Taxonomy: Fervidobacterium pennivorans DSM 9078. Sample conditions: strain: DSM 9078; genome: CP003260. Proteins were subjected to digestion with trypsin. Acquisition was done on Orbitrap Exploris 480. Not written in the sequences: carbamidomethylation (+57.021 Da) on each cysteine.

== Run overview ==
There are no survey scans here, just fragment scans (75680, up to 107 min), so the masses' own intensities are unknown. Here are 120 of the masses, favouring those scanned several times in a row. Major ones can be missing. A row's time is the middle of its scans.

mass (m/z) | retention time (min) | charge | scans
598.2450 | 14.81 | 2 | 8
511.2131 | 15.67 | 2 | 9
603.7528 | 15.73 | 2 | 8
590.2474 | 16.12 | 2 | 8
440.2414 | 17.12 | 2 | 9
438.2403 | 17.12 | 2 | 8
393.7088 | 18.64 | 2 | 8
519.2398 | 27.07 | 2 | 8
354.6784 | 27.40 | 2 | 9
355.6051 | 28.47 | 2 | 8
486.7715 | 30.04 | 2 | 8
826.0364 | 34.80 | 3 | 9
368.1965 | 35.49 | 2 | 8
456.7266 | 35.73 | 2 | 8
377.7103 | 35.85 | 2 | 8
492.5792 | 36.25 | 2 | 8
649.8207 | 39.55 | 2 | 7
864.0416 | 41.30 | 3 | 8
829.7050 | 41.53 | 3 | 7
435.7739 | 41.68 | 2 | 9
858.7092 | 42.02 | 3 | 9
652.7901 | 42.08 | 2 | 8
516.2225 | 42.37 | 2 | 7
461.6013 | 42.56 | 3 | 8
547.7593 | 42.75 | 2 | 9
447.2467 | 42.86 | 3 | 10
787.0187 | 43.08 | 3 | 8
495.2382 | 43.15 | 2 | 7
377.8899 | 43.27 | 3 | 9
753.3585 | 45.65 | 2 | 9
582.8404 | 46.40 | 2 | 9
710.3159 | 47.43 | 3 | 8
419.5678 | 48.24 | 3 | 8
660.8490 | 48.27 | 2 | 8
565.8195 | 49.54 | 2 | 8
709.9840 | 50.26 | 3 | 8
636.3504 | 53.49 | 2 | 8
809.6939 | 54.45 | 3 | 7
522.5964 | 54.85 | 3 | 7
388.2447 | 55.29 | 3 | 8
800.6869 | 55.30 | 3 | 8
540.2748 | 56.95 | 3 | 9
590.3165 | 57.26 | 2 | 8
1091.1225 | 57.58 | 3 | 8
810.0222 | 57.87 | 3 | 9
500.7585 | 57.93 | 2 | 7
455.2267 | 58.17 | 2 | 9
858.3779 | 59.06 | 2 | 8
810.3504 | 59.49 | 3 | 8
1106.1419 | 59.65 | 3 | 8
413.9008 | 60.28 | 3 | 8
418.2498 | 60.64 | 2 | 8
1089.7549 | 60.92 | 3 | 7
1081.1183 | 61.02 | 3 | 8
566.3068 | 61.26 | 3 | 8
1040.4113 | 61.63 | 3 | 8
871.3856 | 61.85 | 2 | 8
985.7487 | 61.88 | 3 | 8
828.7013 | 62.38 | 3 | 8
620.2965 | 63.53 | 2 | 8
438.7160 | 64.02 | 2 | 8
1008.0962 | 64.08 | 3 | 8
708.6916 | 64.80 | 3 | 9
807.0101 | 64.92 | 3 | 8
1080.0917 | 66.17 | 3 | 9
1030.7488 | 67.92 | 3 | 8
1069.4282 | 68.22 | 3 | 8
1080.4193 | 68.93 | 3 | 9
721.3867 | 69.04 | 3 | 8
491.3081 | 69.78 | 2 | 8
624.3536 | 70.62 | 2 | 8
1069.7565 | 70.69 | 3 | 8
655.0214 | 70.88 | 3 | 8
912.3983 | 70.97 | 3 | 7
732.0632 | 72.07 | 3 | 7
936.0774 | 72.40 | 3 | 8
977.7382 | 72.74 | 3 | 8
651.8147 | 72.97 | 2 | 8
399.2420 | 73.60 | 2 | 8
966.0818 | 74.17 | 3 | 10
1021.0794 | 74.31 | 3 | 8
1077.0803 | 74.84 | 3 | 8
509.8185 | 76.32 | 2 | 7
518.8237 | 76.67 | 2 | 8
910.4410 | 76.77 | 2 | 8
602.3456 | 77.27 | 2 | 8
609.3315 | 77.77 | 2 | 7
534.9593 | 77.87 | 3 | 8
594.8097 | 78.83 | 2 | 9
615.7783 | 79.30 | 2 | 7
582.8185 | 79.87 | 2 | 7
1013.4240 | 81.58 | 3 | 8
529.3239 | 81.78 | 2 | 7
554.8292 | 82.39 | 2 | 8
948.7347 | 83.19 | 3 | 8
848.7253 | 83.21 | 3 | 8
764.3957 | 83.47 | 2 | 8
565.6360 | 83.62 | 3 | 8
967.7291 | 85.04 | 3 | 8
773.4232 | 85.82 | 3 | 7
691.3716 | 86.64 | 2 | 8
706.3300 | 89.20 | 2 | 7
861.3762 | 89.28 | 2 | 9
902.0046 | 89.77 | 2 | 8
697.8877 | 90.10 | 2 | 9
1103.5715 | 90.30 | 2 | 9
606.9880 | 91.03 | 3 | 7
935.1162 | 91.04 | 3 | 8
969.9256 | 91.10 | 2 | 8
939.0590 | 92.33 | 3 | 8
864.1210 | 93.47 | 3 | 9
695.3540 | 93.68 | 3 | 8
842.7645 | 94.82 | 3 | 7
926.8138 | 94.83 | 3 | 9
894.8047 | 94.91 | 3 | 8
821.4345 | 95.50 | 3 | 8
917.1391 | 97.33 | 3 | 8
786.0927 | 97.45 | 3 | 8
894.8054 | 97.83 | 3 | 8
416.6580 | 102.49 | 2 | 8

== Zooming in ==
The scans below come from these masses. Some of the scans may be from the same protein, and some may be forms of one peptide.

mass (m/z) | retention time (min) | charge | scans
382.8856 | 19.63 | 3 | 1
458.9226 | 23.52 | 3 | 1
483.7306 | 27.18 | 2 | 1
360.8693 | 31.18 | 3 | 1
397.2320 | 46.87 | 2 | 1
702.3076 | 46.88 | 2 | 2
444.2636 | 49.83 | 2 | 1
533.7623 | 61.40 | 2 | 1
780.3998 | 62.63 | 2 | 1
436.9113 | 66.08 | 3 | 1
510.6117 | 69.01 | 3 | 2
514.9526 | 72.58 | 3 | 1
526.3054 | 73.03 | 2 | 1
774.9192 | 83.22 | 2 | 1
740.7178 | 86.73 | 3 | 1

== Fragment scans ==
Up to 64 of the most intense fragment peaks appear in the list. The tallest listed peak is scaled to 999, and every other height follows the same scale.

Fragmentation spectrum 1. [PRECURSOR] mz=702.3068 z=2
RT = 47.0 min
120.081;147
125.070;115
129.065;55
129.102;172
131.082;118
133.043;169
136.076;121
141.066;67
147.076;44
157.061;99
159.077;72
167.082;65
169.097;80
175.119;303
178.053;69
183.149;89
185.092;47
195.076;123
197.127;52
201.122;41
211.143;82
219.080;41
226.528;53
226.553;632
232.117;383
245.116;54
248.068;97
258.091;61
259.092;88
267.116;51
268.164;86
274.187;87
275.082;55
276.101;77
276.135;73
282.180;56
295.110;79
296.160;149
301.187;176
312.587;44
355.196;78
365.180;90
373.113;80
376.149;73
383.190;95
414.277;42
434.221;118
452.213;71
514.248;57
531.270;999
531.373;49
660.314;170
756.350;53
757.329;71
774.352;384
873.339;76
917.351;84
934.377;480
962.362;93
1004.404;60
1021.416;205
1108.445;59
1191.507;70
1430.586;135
Matched peaks: -
First choice: not identified

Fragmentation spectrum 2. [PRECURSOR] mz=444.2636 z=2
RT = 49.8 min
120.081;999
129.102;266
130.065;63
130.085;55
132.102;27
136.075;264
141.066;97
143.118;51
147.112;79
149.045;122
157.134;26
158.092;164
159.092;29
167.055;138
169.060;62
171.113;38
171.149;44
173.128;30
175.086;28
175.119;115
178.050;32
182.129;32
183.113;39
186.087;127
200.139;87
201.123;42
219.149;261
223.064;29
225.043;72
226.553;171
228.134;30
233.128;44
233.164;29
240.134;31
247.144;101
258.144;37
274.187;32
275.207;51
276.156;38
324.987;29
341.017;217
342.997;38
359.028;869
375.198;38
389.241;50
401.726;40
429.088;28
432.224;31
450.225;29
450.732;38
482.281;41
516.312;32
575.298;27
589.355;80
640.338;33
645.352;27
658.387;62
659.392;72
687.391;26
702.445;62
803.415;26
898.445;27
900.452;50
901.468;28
Matched peaks:
  129.102 y1-H2O
  130.085 y1-NH3
  147.112 y1
  158.092 a2
  169.060 b2-NH3
  186.087 b2
  258.144 y2-H2O
  276.156 y2
  389.241 y3
  589.355 y5
  702.445 y6
First choice: NALSIIEK [0.90]

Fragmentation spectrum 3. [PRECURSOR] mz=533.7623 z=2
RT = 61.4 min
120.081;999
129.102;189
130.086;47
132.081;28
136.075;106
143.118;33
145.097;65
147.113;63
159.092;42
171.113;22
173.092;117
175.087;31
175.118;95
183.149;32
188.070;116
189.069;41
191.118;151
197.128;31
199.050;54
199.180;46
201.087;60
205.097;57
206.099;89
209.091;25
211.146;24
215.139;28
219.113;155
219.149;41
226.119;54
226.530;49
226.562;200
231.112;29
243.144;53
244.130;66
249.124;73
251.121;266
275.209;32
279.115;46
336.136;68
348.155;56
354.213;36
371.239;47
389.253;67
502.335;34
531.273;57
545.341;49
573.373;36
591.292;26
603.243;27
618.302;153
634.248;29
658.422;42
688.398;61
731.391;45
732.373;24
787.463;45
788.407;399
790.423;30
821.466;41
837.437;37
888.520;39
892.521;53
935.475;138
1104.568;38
Matched peaks:
  120.081 Imm-F
  143.118 internal GL-CO
  171.113 internal GL
  175.118 y1
  197.128 internal PV
  205.097 internal FG
  251.121 a2
  279.115 b2
  336.136 b3
  354.213 y3-NH3
  371.239 y3
  531.273 y4
  618.302 y5
  731.391 y6
  788.407 y7
  935.475 y8
First choice: MFGLSCPVR [0.99]

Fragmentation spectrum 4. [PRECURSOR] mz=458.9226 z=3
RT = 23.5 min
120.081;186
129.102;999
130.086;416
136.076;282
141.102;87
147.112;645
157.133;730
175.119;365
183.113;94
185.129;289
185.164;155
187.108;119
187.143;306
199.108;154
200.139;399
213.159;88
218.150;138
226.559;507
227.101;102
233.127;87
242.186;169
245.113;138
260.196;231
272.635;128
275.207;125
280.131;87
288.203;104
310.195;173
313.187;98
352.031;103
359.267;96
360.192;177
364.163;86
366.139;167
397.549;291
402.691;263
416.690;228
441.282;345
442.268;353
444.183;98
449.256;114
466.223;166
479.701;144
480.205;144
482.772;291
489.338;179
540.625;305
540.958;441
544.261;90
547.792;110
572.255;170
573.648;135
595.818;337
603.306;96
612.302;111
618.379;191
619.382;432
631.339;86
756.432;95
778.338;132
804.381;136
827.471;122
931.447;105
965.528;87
Matched peaks:
  129.102 y1-H2O
  130.086 y1-NH3
  136.076 Imm-Y
  147.112 y1
  157.133 a2
  185.129 b2
  242.186 y2-H2O
  260.196 y2
  310.195 y5²⁺
  359.267 y3
  360.192 internal PYV
  364.163 internal PEH
  397.549 y10³⁺
  482.772 y8²⁺
  572.255 internal PEHAH
  595.818 y10²⁺
  619.382 y5
  631.339 y11²⁺
  756.432 y6
  827.471 y7
First choice: LAPEHAHPYVLK [0.99]

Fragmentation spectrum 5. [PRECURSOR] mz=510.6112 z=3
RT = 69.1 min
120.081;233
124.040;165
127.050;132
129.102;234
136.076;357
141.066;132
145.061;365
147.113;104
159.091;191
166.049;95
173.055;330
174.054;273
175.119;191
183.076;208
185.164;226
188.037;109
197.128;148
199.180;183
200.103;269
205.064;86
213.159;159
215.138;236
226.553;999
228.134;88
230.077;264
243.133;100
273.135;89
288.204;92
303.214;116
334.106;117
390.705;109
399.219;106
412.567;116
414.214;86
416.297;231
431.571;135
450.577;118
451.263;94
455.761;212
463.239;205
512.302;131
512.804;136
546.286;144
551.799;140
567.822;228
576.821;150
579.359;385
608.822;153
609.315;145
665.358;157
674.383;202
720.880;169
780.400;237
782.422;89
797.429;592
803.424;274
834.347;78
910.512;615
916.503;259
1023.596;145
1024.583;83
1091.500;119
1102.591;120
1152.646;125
Matched peaks:
  159.091 Imm-W
  175.119 y1
  183.076 b2-NH3
  200.103 b2
  546.286 y4
  551.799 y8²⁺
  608.822 y9²⁺
  665.358 y10²⁺
  674.383 y5
  720.880 y11-NH3²⁺
  803.424 y6
  916.503 y7
  1102.591 y8
First choice: AQINWLEKELER at M+1 [0.99]

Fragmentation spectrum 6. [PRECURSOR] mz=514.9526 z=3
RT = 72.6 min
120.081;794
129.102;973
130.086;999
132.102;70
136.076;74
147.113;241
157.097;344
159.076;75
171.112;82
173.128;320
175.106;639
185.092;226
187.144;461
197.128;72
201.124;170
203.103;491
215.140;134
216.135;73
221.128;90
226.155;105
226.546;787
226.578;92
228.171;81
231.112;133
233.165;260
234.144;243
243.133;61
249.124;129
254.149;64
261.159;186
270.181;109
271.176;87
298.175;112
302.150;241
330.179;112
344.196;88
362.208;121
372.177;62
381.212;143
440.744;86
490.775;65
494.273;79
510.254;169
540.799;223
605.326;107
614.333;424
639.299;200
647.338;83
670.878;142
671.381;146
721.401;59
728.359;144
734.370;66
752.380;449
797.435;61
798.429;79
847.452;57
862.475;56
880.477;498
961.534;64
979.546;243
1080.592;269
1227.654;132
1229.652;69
Matched peaks:
  120.081 Imm-F
  129.102 y1-H2O
  130.086 y1-NH3
  147.113 y1
  173.128 internal TV-CO
  175.106 a2
  185.092 b2-H2O
  187.144 internal TI-CO
  197.128 internal TI-H2O
  201.124 internal TV
  203.103 b2
  215.140 internal TI
  216.135 y2-H2O
  221.128 internal FT-CO
  228.171 internal VK
  231.112 internal FT-H2O
  233.165 internal IF-CO
  234.144 y2
  243.133 internal LE
  249.124 internal FT
  261.159 internal IF
  298.175 b3-H2O
  344.196 internal TIF-H2O
  362.208 internal TIF
  372.177 internal LEE
  381.212 y3
  440.744 y7²⁺
  510.254 y4
  540.799 y9²⁺
  605.326 y10-H2O²⁺
  614.333 y10²⁺
  639.299 y5
  670.878 y11²⁺
  671.381 y11²⁺ 13C
  721.401 y12²⁺
  734.370 y6-H2O
  752.380 y6
  862.475 y7-H2O
  880.477 y7
  961.534 y8-H2O
  979.546 y8
  1080.592 y9
  1227.654 y10
First choice: TTIFTVKLEEFSK [0.99]

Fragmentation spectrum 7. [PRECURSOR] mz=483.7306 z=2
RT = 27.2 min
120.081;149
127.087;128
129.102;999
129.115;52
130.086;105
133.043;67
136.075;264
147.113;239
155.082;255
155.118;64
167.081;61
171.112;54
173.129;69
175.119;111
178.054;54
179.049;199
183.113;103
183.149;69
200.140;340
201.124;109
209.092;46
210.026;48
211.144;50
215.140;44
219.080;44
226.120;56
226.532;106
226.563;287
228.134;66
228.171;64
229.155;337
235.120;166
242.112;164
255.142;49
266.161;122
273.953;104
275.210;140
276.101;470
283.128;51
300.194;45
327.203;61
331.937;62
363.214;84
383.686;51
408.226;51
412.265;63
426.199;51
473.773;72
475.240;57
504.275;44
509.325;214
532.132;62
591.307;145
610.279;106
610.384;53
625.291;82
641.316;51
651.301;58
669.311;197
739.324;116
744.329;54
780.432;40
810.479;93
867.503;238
Matched peaks:
  120.081 Imm-F
  129.102 y1-H2O
  130.086 y1-NH3
  147.113 y1
  200.140 a2
  228.134 b2
  408.226 y3
  426.199 b4-H2O
  610.279 y5
  739.324 y6
First choice: NLESDNFK [0.65]

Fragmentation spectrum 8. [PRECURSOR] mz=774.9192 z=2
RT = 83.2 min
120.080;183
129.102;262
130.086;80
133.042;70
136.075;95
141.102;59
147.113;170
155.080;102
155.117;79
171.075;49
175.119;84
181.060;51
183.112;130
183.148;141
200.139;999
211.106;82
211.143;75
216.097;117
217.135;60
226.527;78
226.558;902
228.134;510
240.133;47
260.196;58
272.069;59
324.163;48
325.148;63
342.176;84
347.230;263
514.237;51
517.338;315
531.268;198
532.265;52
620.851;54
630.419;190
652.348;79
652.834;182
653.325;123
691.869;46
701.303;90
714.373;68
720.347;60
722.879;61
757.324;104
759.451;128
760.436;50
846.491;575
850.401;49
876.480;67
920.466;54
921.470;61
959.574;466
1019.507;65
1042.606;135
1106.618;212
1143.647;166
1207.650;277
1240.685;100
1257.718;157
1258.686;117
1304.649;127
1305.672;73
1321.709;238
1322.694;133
Matched peaks:
  129.102 y1-H2O
  130.086 y1-NH3
  147.113 y1
  200.139 a2
  211.106 b2-NH3
  216.097 internal NT
  228.134 b2
  260.196 y2
  324.163 b3-H2O
  325.148 b3-NH3
  342.176 b3
  347.230 y3
  517.338 y5
  630.419 y6
  652.348 y12-H2O²⁺
  652.834 y12-NH3²⁺
  759.451 y7
  846.491 y8
  959.574 y9
  1042.606 y10-CH4SO
  1106.618 y10
  1207.650 y11
  1321.709 y12
First choice: NLNTM[Oxidation]LSEIGLSLK [0.99]

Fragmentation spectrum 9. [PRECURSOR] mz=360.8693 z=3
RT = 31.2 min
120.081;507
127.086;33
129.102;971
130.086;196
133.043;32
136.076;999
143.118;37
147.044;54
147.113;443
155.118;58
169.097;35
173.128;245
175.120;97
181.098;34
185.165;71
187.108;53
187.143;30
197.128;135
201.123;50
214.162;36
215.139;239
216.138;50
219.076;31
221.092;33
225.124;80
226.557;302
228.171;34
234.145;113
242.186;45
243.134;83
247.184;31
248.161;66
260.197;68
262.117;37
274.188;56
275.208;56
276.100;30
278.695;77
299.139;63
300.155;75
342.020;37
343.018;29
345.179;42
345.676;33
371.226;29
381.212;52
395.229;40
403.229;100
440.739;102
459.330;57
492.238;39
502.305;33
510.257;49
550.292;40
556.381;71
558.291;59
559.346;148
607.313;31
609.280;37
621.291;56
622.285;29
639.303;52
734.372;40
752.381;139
Against scan 6, the neutral mass is about 462.25 Da lighter. The peaks in common include that scan's y1, y2, y3, y4, y5, y6 and y7²⁺.
Matched peaks:
  120.081 Imm-F
  129.102 y1-H2O
  130.086 y1-NH3
  147.113 y1
  173.128 a2
  201.123 b2
  234.145 y2
  371.226 internal KLE
  381.212 y3
  440.739 y7²⁺
  492.238 y4-H2O
  510.257 y4
  621.291 y5-H2O
  639.303 y5
  734.372 y6-H2O
  752.381 y6
First choice: TVKLEEFSK [0.99]

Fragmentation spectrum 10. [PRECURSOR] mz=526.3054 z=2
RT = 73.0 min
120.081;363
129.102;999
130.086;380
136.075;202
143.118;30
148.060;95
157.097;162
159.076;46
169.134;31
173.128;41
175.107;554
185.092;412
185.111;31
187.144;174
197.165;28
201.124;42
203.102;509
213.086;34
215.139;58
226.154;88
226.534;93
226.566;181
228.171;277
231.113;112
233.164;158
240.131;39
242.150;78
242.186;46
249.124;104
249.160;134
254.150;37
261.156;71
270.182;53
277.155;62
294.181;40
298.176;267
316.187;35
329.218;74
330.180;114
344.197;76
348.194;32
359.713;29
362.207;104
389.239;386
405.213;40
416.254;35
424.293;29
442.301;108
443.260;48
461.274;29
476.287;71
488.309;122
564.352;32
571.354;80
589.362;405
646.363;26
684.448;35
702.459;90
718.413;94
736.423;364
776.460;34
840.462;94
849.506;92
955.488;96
Compared with scan 6, the neutral mass is about 491.24 Da lighter. The peaks in common include that scan's b2. Moved by the same mass: scan 6's y5 to 148.060 (y1 here), y7 to 389.239 (y3 here), y8 to 488.309 (y4 here), y10 to 736.423 (y6 here).
Matched peaks:
  120.081 Imm-F
  148.060 y1
  173.128 internal TV-CO
  175.107 a2
  185.092 b2-H2O
  187.144 internal TI-CO
  201.124 internal TV
  203.102 b2
  215.139 internal TI
  228.171 internal VK
  231.113 internal FT-H2O
  242.186 internal KL
  249.124 internal FT
  298.176 b3-H2O
  316.187 b3
  329.218 internal TVK
  330.180 internal FTV-H2O
  344.197 internal TIF-H2O
  348.194 internal FTV
  359.713 y6-H2O²⁺
  362.207 internal TIF
  389.239 y3
  416.254 y7-H2O²⁺
  442.301 internal TVKL
  461.274 internal IFTV
  476.287 internal FTVK
  488.309 y4
  718.413 y6-H2O
  736.423 y6
  849.506 y7
First choice: TTIFTVKLE [0.99]

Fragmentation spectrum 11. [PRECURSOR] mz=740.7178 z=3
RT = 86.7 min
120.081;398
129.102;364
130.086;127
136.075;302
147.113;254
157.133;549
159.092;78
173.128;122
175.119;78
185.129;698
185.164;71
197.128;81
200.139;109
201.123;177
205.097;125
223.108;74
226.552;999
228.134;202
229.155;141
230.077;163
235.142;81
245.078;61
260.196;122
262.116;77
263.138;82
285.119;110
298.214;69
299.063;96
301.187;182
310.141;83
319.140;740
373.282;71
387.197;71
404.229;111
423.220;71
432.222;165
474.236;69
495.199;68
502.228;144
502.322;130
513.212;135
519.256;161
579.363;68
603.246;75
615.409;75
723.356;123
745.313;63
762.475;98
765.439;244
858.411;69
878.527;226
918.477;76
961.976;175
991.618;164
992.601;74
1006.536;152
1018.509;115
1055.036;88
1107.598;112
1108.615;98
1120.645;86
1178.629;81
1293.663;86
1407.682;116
Matched peaks:
  120.081 Imm-F
  129.102 y1-H2O
  130.086 y1-NH3
  147.113 y1
  157.133 a2
  185.129 b2
  260.196 y2
  298.214 b3
  373.282 y3
  502.322 y4
  615.409 y5
  762.475 y6
  961.976 y17²⁺
  1006.536 y8
  1018.509 y18²⁺
  1107.598 y9
  1178.629 y10
  1293.663 y11
  1407.682 y12
First choice: LALSGENKNDATDEFIELLK [0.99]

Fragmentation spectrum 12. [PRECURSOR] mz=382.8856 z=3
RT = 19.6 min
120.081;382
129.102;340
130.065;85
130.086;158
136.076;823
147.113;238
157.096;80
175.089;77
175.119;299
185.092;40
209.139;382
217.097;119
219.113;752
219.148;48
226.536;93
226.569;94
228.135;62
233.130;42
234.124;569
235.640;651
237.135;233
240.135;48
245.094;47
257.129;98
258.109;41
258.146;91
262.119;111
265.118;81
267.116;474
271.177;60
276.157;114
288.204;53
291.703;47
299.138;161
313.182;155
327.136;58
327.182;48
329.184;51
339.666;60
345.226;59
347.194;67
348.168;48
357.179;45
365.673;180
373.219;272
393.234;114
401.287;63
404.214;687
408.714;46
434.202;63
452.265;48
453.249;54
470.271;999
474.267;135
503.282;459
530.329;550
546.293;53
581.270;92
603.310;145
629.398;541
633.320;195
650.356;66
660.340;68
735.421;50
Matched peaks:
  120.081 b2-NH3²⁺
  129.102 y1-H2O
  130.086 y1-NH3
  136.076 Imm-Y
  147.113 y1
  237.135 b4-NH3²⁺
  327.182 b5²⁺
  329.184 y5²⁺
  393.234 b3
  408.714 b6²⁺
First choice: RVHPYYLAK [0.99]

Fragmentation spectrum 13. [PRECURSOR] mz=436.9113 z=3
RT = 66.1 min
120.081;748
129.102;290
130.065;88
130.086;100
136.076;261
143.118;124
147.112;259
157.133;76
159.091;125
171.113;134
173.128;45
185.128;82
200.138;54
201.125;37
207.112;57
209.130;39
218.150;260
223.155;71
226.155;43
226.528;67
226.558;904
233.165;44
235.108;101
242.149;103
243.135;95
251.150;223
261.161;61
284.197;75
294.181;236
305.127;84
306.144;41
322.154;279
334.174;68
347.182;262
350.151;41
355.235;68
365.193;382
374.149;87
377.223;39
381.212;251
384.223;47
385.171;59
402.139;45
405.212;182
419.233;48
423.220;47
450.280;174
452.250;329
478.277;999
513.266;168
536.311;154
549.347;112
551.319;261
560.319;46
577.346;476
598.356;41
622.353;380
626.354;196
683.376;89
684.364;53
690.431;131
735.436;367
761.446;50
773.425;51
Matched peaks:
  120.081 Imm-F
  129.102 y1-H2O
  130.086 y1-NH3
  147.112 y1
  209.130 b2-NH3
  226.155 b2
  294.181 y2
  384.223 b4
  385.171 internal PSAE
  405.212 y3-H2O
  423.220 y3
  513.266 b5
  536.311 y4
  598.356 a6
  626.354 b6
  683.376 y5
  773.425 b7
First choice: KPSAELFLEFK [0.99]

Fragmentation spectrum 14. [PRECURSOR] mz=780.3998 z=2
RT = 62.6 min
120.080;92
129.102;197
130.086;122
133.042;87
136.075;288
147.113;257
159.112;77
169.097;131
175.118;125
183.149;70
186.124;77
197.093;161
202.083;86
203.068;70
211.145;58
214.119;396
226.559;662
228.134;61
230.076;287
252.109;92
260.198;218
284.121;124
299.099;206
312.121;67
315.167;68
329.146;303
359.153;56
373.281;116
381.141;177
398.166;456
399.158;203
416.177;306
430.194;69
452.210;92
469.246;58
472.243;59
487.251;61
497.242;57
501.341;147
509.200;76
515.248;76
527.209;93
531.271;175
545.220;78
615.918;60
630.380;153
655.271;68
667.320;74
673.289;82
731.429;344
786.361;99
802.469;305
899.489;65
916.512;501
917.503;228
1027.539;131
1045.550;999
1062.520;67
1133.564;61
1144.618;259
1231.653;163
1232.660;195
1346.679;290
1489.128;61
Matched peaks:
  129.102 y1-H2O
  130.086 y1-NH3
  147.113 y1
  186.124 a2
  197.093 b2-NH3
  202.083 internal ND-CO
  203.068 internal DS
  214.119 b2
  230.076 internal ND
  260.198 y2
  312.121 b3-NH3
  329.146 b3
  373.281 y3
  398.166 b4-H2O
  399.158 b4-NH3
  416.177 b4
  430.194 internal SVEN
  472.243 internal TEQI
  487.251 a5
  497.242 b5-H2O
  501.341 y4
  515.248 b5
  630.380 y5
  731.429 y6
  802.469 y7
  899.489 y8-NH3
  916.512 y8
  1027.539 y9-H2O
  1045.550 y9
  1144.618 y10
  1231.653 y11
  1232.660 y11 13C
  1346.679 y12
First choice: VNDSVENATEQILK [0.99]

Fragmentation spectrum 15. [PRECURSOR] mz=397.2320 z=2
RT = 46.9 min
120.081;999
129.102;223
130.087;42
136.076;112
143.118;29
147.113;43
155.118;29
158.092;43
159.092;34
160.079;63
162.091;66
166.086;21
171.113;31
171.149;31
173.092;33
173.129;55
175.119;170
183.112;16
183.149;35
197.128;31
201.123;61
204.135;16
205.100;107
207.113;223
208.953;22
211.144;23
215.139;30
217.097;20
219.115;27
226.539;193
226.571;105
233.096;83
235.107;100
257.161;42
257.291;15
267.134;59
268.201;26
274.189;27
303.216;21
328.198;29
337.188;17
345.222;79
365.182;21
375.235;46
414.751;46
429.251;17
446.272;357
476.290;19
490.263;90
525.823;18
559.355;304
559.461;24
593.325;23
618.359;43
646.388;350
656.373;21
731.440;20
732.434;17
Matched peaks:
  120.081 Imm-F
  143.118 internal AV-CO
  158.092 y1-NH3
  171.113 internal AV
  173.092 internal TA
  173.129 internal SI-CO
  175.119 y1
  183.112 internal SI-H2O
  197.128 internal IT-H2O
  201.123 internal SI
  207.113 a2
  215.139 internal IT
  217.097 b2-H2O
  235.107 b2
  257.161 y2-NH3
  274.189 y2
  328.198 y3-NH3
  345.222 y3
  446.272 y4
  559.355 y5
  646.388 y6
First choice: FSITAVR [0.99]

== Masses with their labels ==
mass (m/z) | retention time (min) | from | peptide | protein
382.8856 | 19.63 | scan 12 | RVHPYYLAK | Radical SAM protein YgiQ (H9UBL3)
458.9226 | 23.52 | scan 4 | LAPEHAHPYVLK | Radical SAM protein YgiQ (H9UBL3)
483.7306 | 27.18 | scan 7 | NLESDNFK (uncertain) | Phosphohydrolase (H9UDV5), if the peptide is right
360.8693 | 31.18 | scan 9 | TVKLEEFSK | Endoribonuclease L-PSP, putative (H9UA23)
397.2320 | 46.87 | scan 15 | FSITAVR | Radical SAM protein YgiQ (H9UBL3)
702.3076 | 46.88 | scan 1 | unlabelled | -
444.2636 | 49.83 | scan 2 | NALSIIEK | Phosphohydrolase (H9UDV5)
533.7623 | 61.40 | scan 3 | MFGLSCPVR | Radical SAM protein YgiQ (H9UBL3)
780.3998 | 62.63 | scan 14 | VNDSVENATEQILK | Endoribonuclease L-PSP, putative (H9UA23)
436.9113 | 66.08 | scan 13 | KPSAELFLEFK | Radical SAM protein YgiQ (H9UBL3)
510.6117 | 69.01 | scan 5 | AQINWLEKELER at M+1 | Phosphohydrolase (H9UDV5)
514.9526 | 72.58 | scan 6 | TTIFTVKLEEFSK | Endoribonuclease L-PSP, putative (H9UA23)
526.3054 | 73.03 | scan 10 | TTIFTVKLE | Endoribonuclease L-PSP, putative (H9UA23)
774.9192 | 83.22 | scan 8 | NLNTM[Oxidation]LSEIGLSLK | Endoribonuclease L-PSP, putative (H9UA23)
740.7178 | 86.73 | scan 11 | LALSGENKNDATDEFIELLK | Radical SAM protein YgiQ (H9UBL3)

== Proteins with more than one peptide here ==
- Scans 2 and 5: 2 peptides of Phosphohydrolase (Ferpe_1640, H9UDV5). These scans cover residues 93-100 and 167-178 of its 710 residues. Scan 7 may belong here too.
- Scans 3, 4, 11, 12, 13 and 15: 6 peptides of Radical SAM protein YgiQ (Ferpe_0790, H9UBL3). These scans cover residues 285-293, 304-310, 364-372, 390-409, 454-465 and 469-479 of its 576 residues.
- Scans 6, 8, 9, 10 and 14: 5 peptides of Endoribonuclease L-PSP, putative (Ferpe_0215, H9UA23). These scans cover residues 42-69 and 74-86 of its 127 residues.